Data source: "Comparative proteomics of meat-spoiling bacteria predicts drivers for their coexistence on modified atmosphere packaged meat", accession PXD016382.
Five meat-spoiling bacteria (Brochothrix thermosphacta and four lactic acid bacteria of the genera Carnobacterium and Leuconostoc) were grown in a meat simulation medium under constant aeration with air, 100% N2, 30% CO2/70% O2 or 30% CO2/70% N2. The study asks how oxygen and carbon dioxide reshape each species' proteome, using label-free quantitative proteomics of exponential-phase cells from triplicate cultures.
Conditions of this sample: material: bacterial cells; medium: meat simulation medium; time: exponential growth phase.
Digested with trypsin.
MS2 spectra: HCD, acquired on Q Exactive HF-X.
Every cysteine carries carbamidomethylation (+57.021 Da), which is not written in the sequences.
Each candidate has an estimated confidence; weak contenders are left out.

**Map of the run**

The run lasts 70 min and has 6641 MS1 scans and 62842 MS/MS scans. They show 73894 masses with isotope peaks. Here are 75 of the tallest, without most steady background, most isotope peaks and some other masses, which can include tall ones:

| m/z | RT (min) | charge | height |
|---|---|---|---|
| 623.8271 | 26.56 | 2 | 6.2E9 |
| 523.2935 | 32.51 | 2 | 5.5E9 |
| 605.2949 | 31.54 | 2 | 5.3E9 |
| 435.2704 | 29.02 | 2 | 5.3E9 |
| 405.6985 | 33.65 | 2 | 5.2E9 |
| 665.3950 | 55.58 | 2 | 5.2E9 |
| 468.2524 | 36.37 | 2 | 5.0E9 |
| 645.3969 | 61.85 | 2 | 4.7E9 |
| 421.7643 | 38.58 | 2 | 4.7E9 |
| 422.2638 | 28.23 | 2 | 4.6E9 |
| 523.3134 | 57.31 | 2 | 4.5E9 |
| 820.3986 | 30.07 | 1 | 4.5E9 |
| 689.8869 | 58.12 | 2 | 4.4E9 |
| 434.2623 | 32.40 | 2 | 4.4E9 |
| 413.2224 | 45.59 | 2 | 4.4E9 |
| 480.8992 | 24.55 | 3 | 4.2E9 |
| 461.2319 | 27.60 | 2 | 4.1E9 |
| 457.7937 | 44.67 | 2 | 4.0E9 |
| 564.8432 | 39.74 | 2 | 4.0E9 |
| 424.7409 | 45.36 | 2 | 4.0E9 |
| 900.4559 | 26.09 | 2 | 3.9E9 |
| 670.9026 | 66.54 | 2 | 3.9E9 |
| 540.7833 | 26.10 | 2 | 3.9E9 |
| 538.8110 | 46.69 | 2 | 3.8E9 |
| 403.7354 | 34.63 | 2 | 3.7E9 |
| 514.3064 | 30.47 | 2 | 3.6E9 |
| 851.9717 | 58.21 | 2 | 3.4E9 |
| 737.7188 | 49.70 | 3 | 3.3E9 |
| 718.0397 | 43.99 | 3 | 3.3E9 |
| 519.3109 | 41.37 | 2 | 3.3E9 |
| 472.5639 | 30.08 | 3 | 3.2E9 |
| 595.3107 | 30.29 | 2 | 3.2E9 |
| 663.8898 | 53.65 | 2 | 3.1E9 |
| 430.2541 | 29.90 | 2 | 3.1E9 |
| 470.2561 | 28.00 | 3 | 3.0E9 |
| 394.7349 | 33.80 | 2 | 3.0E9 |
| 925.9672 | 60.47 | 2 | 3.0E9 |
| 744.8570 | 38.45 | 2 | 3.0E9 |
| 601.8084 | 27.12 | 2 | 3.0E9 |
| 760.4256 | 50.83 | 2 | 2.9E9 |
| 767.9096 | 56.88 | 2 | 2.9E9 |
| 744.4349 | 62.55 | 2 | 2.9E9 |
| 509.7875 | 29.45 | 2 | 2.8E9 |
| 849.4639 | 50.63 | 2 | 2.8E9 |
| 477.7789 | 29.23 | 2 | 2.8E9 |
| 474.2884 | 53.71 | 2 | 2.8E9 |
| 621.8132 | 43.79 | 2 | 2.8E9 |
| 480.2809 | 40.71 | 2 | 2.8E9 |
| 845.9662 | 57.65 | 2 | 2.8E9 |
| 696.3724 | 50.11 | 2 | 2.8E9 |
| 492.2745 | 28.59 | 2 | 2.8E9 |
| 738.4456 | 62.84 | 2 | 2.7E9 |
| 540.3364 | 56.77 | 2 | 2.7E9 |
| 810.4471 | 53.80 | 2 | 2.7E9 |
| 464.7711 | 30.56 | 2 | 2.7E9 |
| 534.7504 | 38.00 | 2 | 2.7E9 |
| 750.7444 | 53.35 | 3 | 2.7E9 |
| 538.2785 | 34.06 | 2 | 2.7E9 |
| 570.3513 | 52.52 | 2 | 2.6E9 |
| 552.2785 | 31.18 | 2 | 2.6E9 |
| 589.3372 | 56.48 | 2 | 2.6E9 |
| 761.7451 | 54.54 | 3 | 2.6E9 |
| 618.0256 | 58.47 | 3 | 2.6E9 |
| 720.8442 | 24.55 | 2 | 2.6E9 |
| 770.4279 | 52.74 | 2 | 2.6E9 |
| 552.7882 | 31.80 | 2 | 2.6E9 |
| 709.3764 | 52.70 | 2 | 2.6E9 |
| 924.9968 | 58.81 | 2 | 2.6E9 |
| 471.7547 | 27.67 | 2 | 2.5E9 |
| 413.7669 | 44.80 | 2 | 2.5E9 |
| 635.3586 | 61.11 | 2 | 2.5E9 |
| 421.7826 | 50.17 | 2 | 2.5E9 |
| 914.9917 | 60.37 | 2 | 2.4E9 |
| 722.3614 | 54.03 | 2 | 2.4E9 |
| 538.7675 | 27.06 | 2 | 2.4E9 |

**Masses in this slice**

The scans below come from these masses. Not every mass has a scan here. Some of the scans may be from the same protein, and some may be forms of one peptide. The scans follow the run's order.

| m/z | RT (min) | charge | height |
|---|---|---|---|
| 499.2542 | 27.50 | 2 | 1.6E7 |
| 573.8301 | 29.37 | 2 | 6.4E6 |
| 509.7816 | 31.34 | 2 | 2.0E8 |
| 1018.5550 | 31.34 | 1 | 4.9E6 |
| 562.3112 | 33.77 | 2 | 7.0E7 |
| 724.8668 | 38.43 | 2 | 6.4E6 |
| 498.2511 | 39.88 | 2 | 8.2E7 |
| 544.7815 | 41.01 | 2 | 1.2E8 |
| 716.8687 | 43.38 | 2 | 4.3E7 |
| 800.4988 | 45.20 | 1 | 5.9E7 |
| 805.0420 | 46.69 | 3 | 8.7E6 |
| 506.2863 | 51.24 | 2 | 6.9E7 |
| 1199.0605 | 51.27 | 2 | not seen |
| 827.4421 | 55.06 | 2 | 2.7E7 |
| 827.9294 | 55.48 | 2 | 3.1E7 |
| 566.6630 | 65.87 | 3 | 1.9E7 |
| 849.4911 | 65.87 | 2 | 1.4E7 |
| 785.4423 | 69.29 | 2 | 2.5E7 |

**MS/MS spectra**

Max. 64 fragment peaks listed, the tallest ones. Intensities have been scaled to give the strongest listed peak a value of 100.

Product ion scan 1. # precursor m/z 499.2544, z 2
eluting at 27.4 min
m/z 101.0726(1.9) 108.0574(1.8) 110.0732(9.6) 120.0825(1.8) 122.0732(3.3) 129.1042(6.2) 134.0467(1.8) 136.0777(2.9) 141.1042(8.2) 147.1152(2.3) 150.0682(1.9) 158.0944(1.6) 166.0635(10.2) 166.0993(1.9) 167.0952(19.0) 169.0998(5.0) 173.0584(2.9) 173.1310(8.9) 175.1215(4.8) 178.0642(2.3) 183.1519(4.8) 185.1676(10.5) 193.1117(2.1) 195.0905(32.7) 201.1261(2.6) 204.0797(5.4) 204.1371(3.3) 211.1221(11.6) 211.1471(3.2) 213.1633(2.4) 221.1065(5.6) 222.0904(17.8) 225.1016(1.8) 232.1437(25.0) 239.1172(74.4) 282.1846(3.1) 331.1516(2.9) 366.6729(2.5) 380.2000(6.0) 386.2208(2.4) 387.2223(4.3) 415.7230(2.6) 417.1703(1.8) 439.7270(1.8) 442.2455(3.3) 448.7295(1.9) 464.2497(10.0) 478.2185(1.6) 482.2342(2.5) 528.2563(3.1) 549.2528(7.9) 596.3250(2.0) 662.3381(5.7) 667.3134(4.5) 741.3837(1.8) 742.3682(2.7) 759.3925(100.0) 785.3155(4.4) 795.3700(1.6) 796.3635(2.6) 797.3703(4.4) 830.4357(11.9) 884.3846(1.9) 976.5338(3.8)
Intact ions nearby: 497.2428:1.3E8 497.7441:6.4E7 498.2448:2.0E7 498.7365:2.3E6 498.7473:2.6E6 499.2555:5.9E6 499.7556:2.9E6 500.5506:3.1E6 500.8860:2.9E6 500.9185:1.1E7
Assigned peaks:
mz,ion
175.1215,y1
232.1437,y2
478.2185,y4
549.2528,y5
662.3381,y6
759.3925,y7
380.2000,y7++
448.7295,y8++
239.1172,b2
158.0944,y1-NH3
741.3837,y7-H2O
742.3682,y7-NH3
439.7270,y8-H2O++
221.1065,b2-H2O
211.1221,a2
173.0584,internal-DG
183.1519,internal-PL-CO
211.1471,internal-PL
282.1846,internal-PLA
528.2563,internal-PLAMD
110.0732,Imm-H
Peptide: THPLAMDGR
Confidence: 99%
Other possibilities: none found
Protein: RNase adapter RapZ (rapZ, A0AAW9JZ18)

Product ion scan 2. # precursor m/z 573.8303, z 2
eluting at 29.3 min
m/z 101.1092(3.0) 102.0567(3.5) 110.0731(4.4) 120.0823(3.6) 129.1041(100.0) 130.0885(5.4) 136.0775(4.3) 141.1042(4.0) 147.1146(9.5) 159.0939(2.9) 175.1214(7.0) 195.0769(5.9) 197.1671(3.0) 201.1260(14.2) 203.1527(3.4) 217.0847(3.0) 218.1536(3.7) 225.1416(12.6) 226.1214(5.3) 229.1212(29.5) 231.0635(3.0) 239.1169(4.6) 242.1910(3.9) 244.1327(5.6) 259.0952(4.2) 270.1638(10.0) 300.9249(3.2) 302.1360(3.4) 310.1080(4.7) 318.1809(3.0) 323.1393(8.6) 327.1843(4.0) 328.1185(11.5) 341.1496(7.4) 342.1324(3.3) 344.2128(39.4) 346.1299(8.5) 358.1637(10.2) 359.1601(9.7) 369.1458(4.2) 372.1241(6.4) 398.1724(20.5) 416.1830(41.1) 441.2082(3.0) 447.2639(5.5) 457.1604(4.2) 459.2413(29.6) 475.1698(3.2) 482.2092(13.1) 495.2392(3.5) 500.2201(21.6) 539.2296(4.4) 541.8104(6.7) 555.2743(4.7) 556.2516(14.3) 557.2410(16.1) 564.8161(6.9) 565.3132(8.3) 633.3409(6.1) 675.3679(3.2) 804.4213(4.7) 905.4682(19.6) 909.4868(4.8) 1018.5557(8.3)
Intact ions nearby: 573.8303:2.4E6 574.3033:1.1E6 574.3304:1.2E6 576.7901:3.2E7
Assigned peaks:
mz,ion
147.1146,y1
218.1536,y2
447.2639,y4
675.3679,y6
804.4213,y7
905.4682,y8
1018.5557,y9
242.1910,b2
129.1041,y1-H2O
130.0885,y1-NH3
201.1260,y2-NH3
101.1092,a1
564.8161,precursor-H2O++
565.3132,precursor-NH3++
102.0567,Imm-E
Peptide: KLTELDTQAK
Confidence: 99%
Other possibilities: none found
Protein: Metal ABC transporter substrate-binding protein (RAK27_11210, A0AAW9JX80)

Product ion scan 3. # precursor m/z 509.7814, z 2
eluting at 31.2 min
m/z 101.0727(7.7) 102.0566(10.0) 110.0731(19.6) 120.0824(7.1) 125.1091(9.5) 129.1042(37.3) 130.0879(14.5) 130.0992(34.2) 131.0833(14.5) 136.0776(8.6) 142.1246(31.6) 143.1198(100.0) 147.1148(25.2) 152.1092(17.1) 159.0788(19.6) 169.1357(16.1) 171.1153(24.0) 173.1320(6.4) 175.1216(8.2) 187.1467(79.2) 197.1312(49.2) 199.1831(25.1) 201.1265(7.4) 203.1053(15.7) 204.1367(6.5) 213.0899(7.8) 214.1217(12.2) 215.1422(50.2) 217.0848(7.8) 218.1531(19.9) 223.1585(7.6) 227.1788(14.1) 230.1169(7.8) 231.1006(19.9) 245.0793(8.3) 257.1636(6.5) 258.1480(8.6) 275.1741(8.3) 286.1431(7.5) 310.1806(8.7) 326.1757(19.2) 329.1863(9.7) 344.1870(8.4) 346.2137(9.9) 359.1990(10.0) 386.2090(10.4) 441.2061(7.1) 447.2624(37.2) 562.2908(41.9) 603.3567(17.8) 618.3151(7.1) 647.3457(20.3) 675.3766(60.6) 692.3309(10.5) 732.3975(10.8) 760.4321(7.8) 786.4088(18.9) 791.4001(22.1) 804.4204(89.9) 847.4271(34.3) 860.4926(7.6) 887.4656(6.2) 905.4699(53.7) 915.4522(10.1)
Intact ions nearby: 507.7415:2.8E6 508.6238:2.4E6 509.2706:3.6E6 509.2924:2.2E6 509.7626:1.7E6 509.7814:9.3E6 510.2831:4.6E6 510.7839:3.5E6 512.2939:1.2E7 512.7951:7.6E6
Compared with scan 2, the neutral mass is about 128.10 Da lighter. Recurring here: that scan's y1, y2, y4, y6, y7 and y8.
Assigned peaks:
mz,ion
147.1148,y1
218.1531,y2
346.2137,y3
447.2624,y4
562.2908,y5
675.3766,y6
804.4204,y7
905.4699,y8
215.1422,b2
344.1870,b3
129.1042,y1-H2O
130.0879,y1-NH3
201.1265,y2-NH3
329.1863,y3-NH3
786.4088,y7-H2O
887.4656,y8-H2O
197.1312,b2-H2O
326.1757,b3-H2O
187.1467,a2
203.1053,internal-TE-CO
213.0899,internal-TE-H2O
217.0848,internal-DT
230.1169,internal-TQ
231.1006,internal-TE
101.0727,Imm-Q
102.0566,Imm-E
Peptide: LTELDTQAK
Confidence: 99%
Other possibilities: none found
Protein: Metal ABC transporter substrate-binding protein (RAK27_11210, A0AAW9JX80)

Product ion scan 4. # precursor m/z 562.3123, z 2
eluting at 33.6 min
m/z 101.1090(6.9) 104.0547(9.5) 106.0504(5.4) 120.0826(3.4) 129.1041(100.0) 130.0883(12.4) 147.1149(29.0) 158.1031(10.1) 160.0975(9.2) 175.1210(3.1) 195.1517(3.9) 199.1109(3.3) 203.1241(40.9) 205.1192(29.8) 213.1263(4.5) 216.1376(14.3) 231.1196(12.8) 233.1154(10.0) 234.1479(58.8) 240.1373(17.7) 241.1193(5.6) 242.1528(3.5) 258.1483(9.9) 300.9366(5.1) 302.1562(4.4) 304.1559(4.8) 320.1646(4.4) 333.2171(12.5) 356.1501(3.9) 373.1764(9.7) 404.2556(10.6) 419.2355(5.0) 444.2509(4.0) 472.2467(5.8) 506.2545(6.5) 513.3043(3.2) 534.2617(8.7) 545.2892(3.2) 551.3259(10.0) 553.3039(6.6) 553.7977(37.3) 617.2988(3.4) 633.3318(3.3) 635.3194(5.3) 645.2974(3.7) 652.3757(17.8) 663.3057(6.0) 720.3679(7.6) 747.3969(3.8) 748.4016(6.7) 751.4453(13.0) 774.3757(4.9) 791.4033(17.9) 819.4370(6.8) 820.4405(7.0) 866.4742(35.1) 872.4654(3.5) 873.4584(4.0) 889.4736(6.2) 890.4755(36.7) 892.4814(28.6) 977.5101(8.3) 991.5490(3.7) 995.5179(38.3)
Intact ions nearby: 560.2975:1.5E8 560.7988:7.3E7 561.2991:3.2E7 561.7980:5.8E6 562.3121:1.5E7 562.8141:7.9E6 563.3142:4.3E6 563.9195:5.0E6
Assigned peaks:
mz,ion
147.1149,y1
234.1479,y2
333.2171,y3
404.2556,y4
551.3259,y5
652.3757,y6
751.4453,y7
866.4742,y8
995.5179,y9
258.1483,b2
373.1764,b3
472.2467,b4
720.3679,b6
791.4033,b7
890.4755,b8
977.5101,b9
129.1041,y1-H2O
130.0883,y1-NH3
216.1376,y2-H2O
240.1373,b2-H2O
241.1193,b2-NH3
356.1501,b3-NH3
774.3757,b7-NH3
872.4654,b8-H2O
101.1090,a1
444.2509,a4
553.3039,precursor-H2O++
553.7977,precursor-NH3++
302.1562,internal-TFA-H2O
320.1646,internal-TFA
419.2355,internal-VTFA
120.0826,Imm-F
Peptide: KEDVTFAVSK
Confidence: 99%
Other possibilities: none found
Protein: Metal ABC transporter substrate-binding protein (RAK27_11210, A0AAW9JX80)

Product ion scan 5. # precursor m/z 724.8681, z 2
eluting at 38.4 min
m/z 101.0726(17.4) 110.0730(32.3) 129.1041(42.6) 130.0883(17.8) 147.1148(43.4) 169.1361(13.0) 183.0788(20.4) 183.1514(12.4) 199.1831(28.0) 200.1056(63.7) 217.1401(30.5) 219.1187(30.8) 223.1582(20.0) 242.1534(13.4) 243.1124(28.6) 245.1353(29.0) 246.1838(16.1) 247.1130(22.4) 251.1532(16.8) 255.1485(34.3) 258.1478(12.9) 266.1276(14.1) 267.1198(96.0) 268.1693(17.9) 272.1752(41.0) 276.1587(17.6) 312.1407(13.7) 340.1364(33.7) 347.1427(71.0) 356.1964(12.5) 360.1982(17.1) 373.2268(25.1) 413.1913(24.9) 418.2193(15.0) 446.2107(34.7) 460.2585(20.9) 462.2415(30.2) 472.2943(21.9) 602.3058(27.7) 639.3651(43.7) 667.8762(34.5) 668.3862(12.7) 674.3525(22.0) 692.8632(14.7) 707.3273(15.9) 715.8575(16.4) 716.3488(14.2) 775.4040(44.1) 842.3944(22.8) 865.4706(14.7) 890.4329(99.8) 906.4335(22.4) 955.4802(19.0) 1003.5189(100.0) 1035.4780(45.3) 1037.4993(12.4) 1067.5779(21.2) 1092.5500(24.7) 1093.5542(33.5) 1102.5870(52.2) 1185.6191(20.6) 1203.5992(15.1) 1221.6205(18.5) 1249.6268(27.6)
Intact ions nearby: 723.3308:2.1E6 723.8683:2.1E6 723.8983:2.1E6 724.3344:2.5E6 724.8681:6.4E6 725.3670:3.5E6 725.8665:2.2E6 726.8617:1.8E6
Assigned peaks:
mz,ion
272.1752,y2
373.2268,y3
472.2943,y4
674.3525,y6
775.4040,y7
890.4329,y8
1003.5189,y9
1102.5870,y10
1249.6268,y11
200.1056,b2
347.1427,b3
446.2107,b4
255.1485,y2-NH3
356.1964,y3-NH3
1185.6191,y11-CH4SO
183.0788,b2-NH3
418.2193,a4
692.8632,precursor-CH4SO++
715.8575,precursor-H2O++
716.3488,precursor-NH3++
360.1982,internal-M[Oxidation]VI
101.0726,Imm-Q
Peptide: AQM[Oxidation]VIDTSDVTPR
Confidence: 99%
Other possibilities: none found
Protein: RNase adapter RapZ (rapZ, A0AAW9JZ18)

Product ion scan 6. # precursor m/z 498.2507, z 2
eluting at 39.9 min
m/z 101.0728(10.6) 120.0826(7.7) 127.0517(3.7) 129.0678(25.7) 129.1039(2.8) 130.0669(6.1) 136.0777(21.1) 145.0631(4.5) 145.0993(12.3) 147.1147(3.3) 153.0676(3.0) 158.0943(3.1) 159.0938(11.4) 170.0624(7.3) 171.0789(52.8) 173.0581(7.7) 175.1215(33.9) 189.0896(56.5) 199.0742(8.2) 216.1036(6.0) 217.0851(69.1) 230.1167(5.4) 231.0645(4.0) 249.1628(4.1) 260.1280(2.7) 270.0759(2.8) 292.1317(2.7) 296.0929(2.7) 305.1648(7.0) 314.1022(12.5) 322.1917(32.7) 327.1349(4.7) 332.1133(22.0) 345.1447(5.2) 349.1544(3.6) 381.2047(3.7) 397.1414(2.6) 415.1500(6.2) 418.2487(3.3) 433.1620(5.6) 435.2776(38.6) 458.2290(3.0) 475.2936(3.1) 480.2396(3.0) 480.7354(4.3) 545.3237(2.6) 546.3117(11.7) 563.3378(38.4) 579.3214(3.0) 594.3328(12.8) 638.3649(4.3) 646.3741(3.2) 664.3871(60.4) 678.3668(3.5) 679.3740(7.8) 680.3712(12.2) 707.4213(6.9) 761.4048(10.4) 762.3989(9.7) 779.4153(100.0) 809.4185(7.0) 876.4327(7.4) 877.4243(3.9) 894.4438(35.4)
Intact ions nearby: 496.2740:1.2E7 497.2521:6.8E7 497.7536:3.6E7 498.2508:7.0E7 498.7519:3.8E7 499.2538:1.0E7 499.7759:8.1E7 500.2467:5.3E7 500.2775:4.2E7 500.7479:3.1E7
Assigned peaks:
mz,ion
175.1215,y1
322.1917,y2
435.2776,y3
563.3378,y4
664.3871,y5
779.4153,y6
894.4438,y7
217.0851,b2
332.1133,b3
433.1620,b4
158.0943,y1-NH3
305.1648,y2-NH3
418.2487,y3-NH3
545.3237,y4-H2O
546.3117,y4-NH3
646.3741,y5-H2O
761.4048,y6-H2O
381.2047,y6-H2O++
876.4327,y7-H2O
877.4243,y7-NH3
199.0742,b2-H2O
314.1022,b3-H2O
415.1500,b4-H2O
189.0896,a2
230.1167,internal-TQ
231.0645,internal-DD
327.1349,internal-DTQ-H2O
345.1447,internal-DTQ
458.2290,internal-DTQL
101.0728,Imm-Q
120.0826,Imm-F
Peptide: TDDTQLFR
Confidence: 99%
Other possibilities: none found
Protein: RNase adapter RapZ (rapZ, A0AAW9JZ18)

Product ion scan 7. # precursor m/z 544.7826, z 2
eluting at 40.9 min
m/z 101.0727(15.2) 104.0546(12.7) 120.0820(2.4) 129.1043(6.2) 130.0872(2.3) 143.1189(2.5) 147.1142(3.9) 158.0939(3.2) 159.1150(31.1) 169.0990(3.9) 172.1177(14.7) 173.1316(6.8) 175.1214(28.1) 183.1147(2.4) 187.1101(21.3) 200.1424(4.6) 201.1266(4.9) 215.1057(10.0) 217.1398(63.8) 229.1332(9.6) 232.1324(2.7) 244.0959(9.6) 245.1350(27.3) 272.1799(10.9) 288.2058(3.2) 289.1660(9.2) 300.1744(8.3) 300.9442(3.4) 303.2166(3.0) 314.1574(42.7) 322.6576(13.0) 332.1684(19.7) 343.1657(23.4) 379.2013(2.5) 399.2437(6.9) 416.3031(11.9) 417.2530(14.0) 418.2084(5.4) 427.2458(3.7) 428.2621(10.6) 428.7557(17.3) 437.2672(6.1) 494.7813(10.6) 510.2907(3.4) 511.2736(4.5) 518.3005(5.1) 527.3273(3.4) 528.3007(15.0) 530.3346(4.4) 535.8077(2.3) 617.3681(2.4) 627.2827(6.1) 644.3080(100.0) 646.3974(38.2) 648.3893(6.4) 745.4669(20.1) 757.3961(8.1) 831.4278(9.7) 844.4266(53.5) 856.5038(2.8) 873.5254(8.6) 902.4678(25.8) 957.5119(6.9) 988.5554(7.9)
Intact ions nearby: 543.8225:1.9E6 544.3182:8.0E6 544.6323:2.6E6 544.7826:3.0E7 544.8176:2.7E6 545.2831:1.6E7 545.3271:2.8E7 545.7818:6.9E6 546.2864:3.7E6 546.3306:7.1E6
Assigned peaks:
mz,ion
175.1214,y1
289.1660,y2
418.2084,y3
644.3080,y5
322.6576,y5++
757.3961,y6
379.2013,y6++
844.4266,y7
957.5119,y8
245.1350,b2
332.1684,b3
158.0939,y1-NH3
627.2827,y5-NH3
314.1574,b3-H2O
427.2458,b4-H2O
217.1398,a2
173.1316,internal-LS-CO
183.1147,internal-LS-H2O
201.1266,internal-LS
244.0959,internal-EN
104.0546,Imm-M
Peptide: MLSIPEENR
Confidence: 99%
Other possibilities: none found
Protein: Metal ABC transporter substrate-binding protein (RAK27_11210, A0AAW9JX80)
Probably co-isolated: SVAGEDILER, charge 2, m/z 544.79; its peaks: b2 187.1101, y3 417.2530, y4 530.3346, y7 831.4278, y8 902.4678

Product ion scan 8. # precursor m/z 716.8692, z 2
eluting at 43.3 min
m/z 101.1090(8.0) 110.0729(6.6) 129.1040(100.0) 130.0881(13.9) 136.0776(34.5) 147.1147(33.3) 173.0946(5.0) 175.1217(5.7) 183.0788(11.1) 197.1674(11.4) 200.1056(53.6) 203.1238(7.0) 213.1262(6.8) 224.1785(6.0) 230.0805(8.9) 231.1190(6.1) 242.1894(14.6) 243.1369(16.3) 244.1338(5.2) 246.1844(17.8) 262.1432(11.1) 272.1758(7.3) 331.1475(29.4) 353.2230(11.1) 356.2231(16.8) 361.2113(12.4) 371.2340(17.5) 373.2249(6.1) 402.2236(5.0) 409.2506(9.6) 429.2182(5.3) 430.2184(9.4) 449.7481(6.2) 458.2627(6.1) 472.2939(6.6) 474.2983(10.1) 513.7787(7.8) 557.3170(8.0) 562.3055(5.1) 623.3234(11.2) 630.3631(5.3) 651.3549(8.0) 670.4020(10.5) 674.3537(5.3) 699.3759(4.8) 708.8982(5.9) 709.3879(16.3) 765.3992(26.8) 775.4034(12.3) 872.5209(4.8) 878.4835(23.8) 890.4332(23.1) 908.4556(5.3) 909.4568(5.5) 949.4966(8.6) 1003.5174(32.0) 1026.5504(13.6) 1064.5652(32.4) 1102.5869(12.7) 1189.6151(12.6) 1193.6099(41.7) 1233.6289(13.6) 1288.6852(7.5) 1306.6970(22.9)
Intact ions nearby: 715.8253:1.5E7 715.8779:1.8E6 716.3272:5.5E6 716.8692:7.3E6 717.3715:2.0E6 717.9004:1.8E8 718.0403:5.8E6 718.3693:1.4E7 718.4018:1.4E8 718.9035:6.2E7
Against scan 5, this peptide measures about 16.00 Da lighter. The peaks in common include scan 5's y2, y3, y4, y6, y7, y8, y9 and y10. Shifted by that mass: that scan's b3 to 331.1475, b4 to 430.2184, y11 to 1233.6289.
Assigned peaks:
mz,ion
175.1217,y1
272.1758,y2
373.2249,y3
472.2939,y4
674.3537,y6
775.4034,y7
890.4332,y8
1003.5174,y9
1102.5869,y10
1233.6289,y11
200.1056,b2
331.1475,b3
430.2184,b4
183.0788,b2-NH3
402.2236,a4
Peptide: AQMVIDTSDVTPR
Confidence: 99%
Other possibilities: none found
Protein: RNase adapter RapZ (rapZ, A0AAW9JZ18)

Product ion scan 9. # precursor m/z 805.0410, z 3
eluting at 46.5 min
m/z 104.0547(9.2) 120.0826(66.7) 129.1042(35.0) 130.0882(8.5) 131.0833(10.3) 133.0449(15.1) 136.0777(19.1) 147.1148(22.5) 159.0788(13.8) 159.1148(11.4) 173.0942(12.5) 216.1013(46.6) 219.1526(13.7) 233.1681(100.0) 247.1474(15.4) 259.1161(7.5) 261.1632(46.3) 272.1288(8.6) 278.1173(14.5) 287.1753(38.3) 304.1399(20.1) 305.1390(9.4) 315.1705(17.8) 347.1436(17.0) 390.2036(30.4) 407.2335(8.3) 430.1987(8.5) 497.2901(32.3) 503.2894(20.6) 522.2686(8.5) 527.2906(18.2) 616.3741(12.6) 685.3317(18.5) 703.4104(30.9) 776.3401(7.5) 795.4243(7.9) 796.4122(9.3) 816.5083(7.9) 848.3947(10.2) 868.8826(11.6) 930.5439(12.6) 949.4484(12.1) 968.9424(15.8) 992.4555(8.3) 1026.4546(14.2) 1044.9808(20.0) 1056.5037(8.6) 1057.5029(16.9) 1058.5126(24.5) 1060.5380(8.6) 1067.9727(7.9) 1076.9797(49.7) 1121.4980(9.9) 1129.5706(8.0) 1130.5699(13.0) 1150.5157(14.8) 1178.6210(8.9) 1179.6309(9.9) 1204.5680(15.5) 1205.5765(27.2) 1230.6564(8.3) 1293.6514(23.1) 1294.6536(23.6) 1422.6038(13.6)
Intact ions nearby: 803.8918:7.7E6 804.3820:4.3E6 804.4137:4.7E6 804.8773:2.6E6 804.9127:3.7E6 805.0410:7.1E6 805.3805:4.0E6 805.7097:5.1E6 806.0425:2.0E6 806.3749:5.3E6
Assigned peaks:
mz,ion
147.1148,y1
407.2335,y3
522.2686,y4
685.3317,y5
848.3947,y6
949.4484,y7
1121.4980,y9
1422.6038,y12
868.8826,y15++
968.9424,y17++
1026.4546,y18++
1076.9797,y19++
1150.5157,y20++
261.1632,b2
129.1042,y1-H2O
130.0882,y1-NH3
1057.5029,y9-CH4SO
1044.9808,y19-CH4SO++
1067.9727,y19-H2O++
233.1681,a2
315.1705,internal-ADK
430.1987,internal-DKGE
104.0547,Imm-M
120.0826,Imm-F
136.0777,Imm-Y
Peptide: IFTDSLADKGEDGDTYYDM[Oxidation]IK
Confidence: 99%
Other possibilities: none found
Protein: Metal ABC transporter substrate-binding protein (RAK27_11210, A0AAW9JX80)

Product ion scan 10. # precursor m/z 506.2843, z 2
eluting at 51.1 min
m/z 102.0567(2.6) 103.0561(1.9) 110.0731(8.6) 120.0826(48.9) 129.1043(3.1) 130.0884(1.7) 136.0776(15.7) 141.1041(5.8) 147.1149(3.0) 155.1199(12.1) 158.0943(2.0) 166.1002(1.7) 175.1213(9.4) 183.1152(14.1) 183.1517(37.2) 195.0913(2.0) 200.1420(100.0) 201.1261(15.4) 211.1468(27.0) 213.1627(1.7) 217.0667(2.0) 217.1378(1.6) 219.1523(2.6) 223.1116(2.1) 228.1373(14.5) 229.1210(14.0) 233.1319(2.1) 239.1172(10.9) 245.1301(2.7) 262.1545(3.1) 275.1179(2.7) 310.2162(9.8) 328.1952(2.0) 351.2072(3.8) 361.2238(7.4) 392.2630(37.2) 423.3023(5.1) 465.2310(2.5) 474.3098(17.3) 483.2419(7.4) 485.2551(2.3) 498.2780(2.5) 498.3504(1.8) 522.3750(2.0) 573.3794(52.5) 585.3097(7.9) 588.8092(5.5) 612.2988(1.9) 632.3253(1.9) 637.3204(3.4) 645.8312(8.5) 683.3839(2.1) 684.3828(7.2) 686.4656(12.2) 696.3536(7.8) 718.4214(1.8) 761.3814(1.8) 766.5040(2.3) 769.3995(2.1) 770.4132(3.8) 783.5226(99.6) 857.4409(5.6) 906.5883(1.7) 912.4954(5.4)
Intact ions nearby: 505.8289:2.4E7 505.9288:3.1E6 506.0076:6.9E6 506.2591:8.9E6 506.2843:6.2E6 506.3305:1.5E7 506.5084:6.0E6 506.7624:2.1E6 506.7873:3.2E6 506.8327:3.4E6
Assigned peaks:
mz,ion
147.1149,y1
351.2072,y3
498.2780,y4
585.3097,y5
684.3828,y6
912.4954,y8
229.1210,b2
328.1952,b3
129.1043,y1-H2O
130.0884,y1-NH3
201.1261,a2
102.0567,Imm-E
120.0826,Imm-F
Peptide: VEVVSFGFK
Confidence: 99%
Other possibilities: none found
Protein: RNase adapter RapZ (rapZ, A0AAW9JZ18)
Probably co-isolated: HTPFFTNYRPQFYFR, charge 4, m/z 506.01; its peaks: y1 175.1213, b2 239.1172, b4 483.2419, y3 485.2551, y4 632.3253, y6 857.4409

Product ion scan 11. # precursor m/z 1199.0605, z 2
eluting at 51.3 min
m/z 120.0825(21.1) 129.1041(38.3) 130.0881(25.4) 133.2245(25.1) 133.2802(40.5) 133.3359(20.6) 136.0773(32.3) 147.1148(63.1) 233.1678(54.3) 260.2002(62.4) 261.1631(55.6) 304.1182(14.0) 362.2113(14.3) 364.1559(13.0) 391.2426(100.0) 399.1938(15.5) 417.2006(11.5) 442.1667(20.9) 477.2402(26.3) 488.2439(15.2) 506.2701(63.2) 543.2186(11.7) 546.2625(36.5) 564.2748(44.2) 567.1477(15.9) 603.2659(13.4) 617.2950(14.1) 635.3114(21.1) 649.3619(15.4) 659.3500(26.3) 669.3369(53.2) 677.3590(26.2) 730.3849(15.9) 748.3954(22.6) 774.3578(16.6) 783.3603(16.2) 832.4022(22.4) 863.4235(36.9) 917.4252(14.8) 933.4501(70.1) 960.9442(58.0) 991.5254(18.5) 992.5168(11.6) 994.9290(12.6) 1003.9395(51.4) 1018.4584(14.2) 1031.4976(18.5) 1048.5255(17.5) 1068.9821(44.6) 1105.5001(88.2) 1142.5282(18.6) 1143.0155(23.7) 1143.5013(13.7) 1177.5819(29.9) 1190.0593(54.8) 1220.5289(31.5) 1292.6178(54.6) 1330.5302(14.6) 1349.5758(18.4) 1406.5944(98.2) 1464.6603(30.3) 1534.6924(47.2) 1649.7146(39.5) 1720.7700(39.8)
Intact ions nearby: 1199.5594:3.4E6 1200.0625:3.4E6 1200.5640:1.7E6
Relative to scan 9, the neutral mass is about 15.99 Da lighter. Shared peaks include that scan's b2 and y1. Shifted by that mass: that scan's y3 to 391.2426, y4 to 506.2701, y5 to 669.3369, y6 to 832.4022, y7 to 933.4501.
Assigned peaks:
mz,ion
147.1148,y1
260.2002,y2
391.2426,y3
506.2701,y4
669.3369,y5
832.4022,y6
933.4501,y7
1105.5001,y9
1220.5289,y10
1349.5758,y11
1406.5944,y12
1534.6924,y13
1649.7146,y14
1720.7700,y15
917.4252,y16++
960.9442,y17++
1018.4584,y18++
1068.9821,y19++
261.1631,b2
362.2113,b3
477.2402,b4
564.2748,b5
677.3590,b6
748.3954,b7
863.4235,b8
991.5254,b9
1177.5819,b11
1292.6178,b12
1464.6603,b14
783.3603,b15++
1003.9395,b18++
129.1041,y1-H2O
130.0881,y1-NH3
546.2625,b5-H2O
659.3500,b6-H2O
730.3849,b7-H2O
774.3578,b15-H2O++
994.9290,b18-H2O++
233.1678,a2
649.3619,a6
1190.0593,precursor-H2O++
304.1182,internal-TDS
364.1559,internal-FTD
417.2006,internal-TDSL
442.1667,internal-YYD
543.2186,internal-DTYY
120.0825,Imm-F
136.0773,Imm-Y
Peptide: IFTDSLADKGEDGDTYYDMIK
Confidence: 99%
Other possibilities: none found
Protein: Metal ABC transporter substrate-binding protein (RAK27_11210, A0AAW9JX80)

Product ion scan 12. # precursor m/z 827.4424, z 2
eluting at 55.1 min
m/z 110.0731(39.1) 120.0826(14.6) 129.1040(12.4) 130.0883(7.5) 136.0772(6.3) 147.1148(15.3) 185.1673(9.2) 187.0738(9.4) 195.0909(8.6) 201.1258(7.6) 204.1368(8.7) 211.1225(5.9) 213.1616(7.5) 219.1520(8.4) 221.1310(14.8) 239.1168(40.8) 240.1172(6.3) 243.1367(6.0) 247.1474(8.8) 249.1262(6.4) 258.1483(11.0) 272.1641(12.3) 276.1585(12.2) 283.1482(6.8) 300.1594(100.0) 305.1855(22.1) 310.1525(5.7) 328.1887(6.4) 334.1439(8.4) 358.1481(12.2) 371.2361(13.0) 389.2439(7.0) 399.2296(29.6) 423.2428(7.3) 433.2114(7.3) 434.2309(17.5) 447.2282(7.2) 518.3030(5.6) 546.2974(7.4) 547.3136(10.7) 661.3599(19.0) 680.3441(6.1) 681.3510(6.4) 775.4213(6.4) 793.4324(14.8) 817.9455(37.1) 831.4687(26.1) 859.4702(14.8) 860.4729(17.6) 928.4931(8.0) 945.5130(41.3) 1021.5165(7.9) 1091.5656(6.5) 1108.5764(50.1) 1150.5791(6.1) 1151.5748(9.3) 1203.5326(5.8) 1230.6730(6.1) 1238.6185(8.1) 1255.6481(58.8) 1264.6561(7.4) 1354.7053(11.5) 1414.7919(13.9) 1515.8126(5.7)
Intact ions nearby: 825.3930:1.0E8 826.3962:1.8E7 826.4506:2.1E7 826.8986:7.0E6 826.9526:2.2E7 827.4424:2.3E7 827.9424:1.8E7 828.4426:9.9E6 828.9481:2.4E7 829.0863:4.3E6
Assigned peaks:
mz,ion
147.1148,y1
204.1368,y2
305.1855,y3
434.2309,y4
547.3136,y5
661.3599,y6
831.4687,y8
945.5130,y9
1108.5764,y10
1255.6481,y11
187.0738,b2
300.1594,b3
399.2296,b4
546.2974,b5
129.1040,y1-H2O
130.0883,y1-NH3
928.4931,y9-NH3
1238.6185,y11-NH3
272.1641,a3
371.2361,a4
518.3030,a5
185.1673,internal-IV-CO
213.1616,internal-IV
219.1520,internal-VF-CO
243.1367,internal-LE
247.1474,internal-VF
328.1887,internal-DIV
120.0826,Imm-F
136.0772,Imm-Y
Peptide: ADIVFYNGLNLETGK
Confidence: 99%
Other possibilities: none found
Protein: Metal ABC transporter substrate-binding protein (RAK27_11210, A0AAW9JX80)
Probably co-isolated: HTALEQLPMELIEK, charge 2, m/z 826.45; its peaks: b2 239.1168, y2 276.1585, b3 310.1525, y3 389.2439, b4 423.2428, b6 680.3441, b7 793.4324, y7 859.4702

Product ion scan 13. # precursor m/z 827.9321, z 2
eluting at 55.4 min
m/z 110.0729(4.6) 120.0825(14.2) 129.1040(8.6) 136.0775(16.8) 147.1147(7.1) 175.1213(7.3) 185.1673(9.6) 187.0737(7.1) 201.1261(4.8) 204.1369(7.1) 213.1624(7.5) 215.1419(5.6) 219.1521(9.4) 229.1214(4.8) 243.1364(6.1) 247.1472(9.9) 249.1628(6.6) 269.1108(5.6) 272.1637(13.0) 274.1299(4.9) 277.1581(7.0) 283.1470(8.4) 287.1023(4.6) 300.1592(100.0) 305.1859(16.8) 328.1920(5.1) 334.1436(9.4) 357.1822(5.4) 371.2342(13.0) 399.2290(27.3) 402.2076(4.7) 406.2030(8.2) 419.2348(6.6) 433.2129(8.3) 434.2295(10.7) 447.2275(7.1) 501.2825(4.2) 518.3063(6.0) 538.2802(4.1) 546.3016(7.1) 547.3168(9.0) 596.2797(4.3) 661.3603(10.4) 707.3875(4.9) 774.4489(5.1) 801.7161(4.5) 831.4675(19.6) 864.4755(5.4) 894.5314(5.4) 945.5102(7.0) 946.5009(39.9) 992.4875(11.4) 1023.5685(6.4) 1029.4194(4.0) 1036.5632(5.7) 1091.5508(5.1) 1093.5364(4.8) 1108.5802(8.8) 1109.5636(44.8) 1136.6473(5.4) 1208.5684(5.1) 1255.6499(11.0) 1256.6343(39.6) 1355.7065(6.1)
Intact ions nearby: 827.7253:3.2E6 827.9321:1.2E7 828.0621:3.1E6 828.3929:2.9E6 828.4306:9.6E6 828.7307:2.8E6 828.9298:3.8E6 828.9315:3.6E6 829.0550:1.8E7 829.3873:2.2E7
Compared with scan 12, this peptide measures about 0.98 Da heavier. The peaks in common include that scan's b5, y1, y2, y3, y4, y5, y6 and y8. Shifted by that mass: that scan's y9 to 946.5009, y10 to 1109.5636, y11 to 1256.6343.
Assigned peaks:
mz,ion
147.1147,y1
204.1369,y2
305.1859,y3
434.2295,y4
547.3168,y5
661.3603,y6
774.4489,y7
831.4675,y8
946.5009,y9
1109.5636,y10
1256.6343,y11
1355.7065,y12
187.0737,b2
300.1592,b3
399.2290,b4
546.3016,b5
129.1040,y1-H2O
1091.5508,y10-H2O
272.1637,a3
371.2342,a4
518.3063,a5
185.1673,internal-IV-CO
201.1261,internal-DI-CO
213.1624,internal-IV
215.1419,internal-LE-CO
219.1521,internal-VF-CO
229.1214,internal-DI
243.1364,internal-LE
247.1472,internal-VF
328.1920,internal-DIV
357.1822,internal-NLE
120.0825,Imm-F
136.0775,Imm-Y
Peptide: ADIVFYN[Deamidated]GLNLETGK
Confidence: 99%
Other possibilities: none found
Protein: Metal ABC transporter substrate-binding protein (RAK27_11210, A0AAW9JX80)

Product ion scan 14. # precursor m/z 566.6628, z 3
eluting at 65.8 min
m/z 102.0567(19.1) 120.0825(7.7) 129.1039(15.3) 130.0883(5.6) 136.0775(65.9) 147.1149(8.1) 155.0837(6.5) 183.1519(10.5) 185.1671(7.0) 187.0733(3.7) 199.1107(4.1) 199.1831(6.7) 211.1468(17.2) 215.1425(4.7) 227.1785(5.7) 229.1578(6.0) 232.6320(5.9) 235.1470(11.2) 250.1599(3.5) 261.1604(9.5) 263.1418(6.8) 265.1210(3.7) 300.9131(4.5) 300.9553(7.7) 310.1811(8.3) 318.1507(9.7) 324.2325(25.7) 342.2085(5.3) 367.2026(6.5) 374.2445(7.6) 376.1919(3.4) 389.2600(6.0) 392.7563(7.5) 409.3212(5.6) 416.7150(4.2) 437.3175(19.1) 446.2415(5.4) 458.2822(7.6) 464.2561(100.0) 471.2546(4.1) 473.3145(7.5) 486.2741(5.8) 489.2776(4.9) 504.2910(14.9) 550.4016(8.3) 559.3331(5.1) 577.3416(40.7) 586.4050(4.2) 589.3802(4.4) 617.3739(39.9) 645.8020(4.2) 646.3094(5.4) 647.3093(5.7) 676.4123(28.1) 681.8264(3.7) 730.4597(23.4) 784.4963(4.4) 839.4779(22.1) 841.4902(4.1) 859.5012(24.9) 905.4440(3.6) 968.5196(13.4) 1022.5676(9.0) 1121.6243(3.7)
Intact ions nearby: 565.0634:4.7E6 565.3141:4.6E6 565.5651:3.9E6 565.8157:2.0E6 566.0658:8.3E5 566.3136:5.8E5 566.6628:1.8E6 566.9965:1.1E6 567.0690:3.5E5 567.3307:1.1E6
Assigned peaks:
mz,ion
147.1149,y1
310.1811,y2
367.2026,y3
464.2561,y4
232.6320,y4++
577.3416,y5
676.4123,y6
839.4779,y7
968.5196,y8
389.2600,b3
504.2910,b4
617.3739,b5
730.4597,b6
859.5012,b7
1022.5676,b8
129.1039,y1-H2O
130.0883,y1-NH3
486.2741,b4-H2O
841.4902,b7-H2O
589.3802,a5
155.0837,internal-PG
183.1519,internal-LP-CO
199.1831,internal-LL-CO
211.1468,internal-LP
227.1785,internal-LL
235.1470,internal-YV-CO
263.1418,internal-YV
318.1507,internal-PGY
342.2085,internal-IDL
376.1919,internal-FID
471.2546,internal-DLLE
489.2776,internal-FIDL
102.0567,Imm-E
120.0825,Imm-F
136.0775,Imm-Y
Peptide: KFIDLLEYVLPGYK
Confidence: 99%
Other possibilities: none found
Protein: RNase adapter RapZ (rapZ, A0AAW9JZ18)

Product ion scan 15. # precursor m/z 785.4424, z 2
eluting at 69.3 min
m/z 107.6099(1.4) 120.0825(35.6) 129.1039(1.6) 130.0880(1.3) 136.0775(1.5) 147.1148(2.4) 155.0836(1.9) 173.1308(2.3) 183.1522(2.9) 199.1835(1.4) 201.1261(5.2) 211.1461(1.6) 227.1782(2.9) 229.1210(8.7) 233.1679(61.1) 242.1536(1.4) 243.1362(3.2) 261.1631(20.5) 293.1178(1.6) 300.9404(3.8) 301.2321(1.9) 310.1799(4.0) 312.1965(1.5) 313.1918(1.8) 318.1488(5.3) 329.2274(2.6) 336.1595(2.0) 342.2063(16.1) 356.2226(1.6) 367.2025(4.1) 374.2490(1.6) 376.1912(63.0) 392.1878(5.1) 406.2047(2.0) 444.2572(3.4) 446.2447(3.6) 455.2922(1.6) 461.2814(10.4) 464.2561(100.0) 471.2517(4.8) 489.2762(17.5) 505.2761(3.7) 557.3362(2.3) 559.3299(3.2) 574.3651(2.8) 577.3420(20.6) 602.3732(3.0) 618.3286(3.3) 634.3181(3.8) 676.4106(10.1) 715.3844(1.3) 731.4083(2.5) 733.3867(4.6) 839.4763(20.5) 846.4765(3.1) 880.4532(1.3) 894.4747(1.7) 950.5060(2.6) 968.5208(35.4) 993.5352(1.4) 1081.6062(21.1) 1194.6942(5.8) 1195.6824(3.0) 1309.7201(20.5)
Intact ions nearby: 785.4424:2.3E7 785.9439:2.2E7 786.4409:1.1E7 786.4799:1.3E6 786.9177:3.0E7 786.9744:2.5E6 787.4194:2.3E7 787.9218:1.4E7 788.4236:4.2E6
Compared with scan 14, the neutral mass is about 128.10 Da lighter. The peaks in common include scan 14's y1, y2, y3, y4, y5, y6, y7 and y8. Shifted by that mass: scan 14's b3 to 261.1631 (b2 here), b4 to 376.1912 (b3 here), b5 to 489.2762 (b4 here), b7 to 731.4083 (b6 here), b8 to 894.4747 (b7 here).
Assigned peaks:
mz,ion
147.1148,y1
310.1799,y2
367.2025,y3
464.2561,y4
577.3420,y5
676.4106,y6
839.4763,y7
968.5208,y8
1081.6062,y9
1194.6942,y10
1309.7201,y11
261.1631,b2
376.1912,b3
489.2762,b4
731.4083,b6
894.4747,b7
993.5352,b8
129.1039,y1-H2O
130.0880,y1-NH3
446.2447,y4-H2O
950.5060,y8-H2O
233.1679,a2
461.2814,a4
155.0836,internal-PG
183.1522,internal-LP-CO
199.1835,internal-LL-CO
201.1261,internal-ID-CO
211.1461,internal-LP
227.1782,internal-LL
229.1210,internal-ID
243.1362,internal-LE
293.1178,internal-EY
318.1488,internal-PGY
342.2063,internal-IDL
356.2226,internal-LLE
392.1878,internal-EYV
406.2047,internal-LEY
455.2922,internal-IDLL
471.2517,internal-DLLE
120.0825,Imm-F
136.0775,Imm-Y
Peptide: FIDLLEYVLPGYK
Confidence: 99%
Other possibilities: none found
Protein: RNase adapter RapZ (rapZ, A0AAW9JZ18)

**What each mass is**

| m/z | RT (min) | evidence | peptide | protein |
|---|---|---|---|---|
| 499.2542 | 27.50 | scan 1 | THPLAMDGR | rapZ |
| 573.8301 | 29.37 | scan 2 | KLTELDTQAK | Metal ABC transporter substrate-binding protein (A0AAW9JX80) |
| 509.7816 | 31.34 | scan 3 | LTELDTQAK | Metal ABC transporter substrate-binding protein (A0AAW9JX80) |
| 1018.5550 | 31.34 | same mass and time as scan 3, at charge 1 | LTELDTQAK | Metal ABC transporter substrate-binding protein (A0AAW9JX80) |
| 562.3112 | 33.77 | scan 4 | KEDVTFAVSK | Metal ABC transporter substrate-binding protein (A0AAW9JX80) |
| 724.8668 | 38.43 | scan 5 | AQM[Oxidation]VIDTSDVTPR | rapZ |
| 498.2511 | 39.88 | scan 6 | TDDTQLFR | rapZ |
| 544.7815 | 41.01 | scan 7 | MLSIPEENR | Metal ABC transporter substrate-binding protein (A0AAW9JX80) |
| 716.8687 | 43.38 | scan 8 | AQMVIDTSDVTPR | rapZ |
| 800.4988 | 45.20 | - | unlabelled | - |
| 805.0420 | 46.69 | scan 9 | IFTDSLADKGEDGDTYYDM[Oxidation]IK | Metal ABC transporter substrate-binding protein (A0AAW9JX80) |
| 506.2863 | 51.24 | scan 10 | VEVVSFGFK | rapZ |
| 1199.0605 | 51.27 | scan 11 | IFTDSLADKGEDGDTYYDMIK | Metal ABC transporter substrate-binding protein (A0AAW9JX80) |
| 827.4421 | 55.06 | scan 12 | ADIVFYNGLNLETGK | Metal ABC transporter substrate-binding protein (A0AAW9JX80) |
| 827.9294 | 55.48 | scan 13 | ADIVFYN[Deamidated]GLNLETGK | Metal ABC transporter substrate-binding protein (A0AAW9JX80) |
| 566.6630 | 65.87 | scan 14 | KFIDLLEYVLPGYK | rapZ |
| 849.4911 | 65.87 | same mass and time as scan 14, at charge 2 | KFIDLLEYVLPGYK | rapZ |
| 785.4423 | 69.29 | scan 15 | FIDLLEYVLPGYK | rapZ |

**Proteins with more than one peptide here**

- Scans 1, 5, 6, 8, 10, 14 and 15: 6 peptides of RNase adapter RapZ (rapZ, A0AAW9JZ18). These scans cover residues 109-117, 136-148, 160-176 and 227-240 of its 295 residues.
- Scans 2, 3, 4, 7, 9, 11, 12 and 13: 6 peptides of Metal ABC transporter substrate-binding protein (RAK27_11210, A0AAW9JX80). These scans cover residues 88-102, 114-123, 182-191, 194-202 and 280-300 of its 315 residues.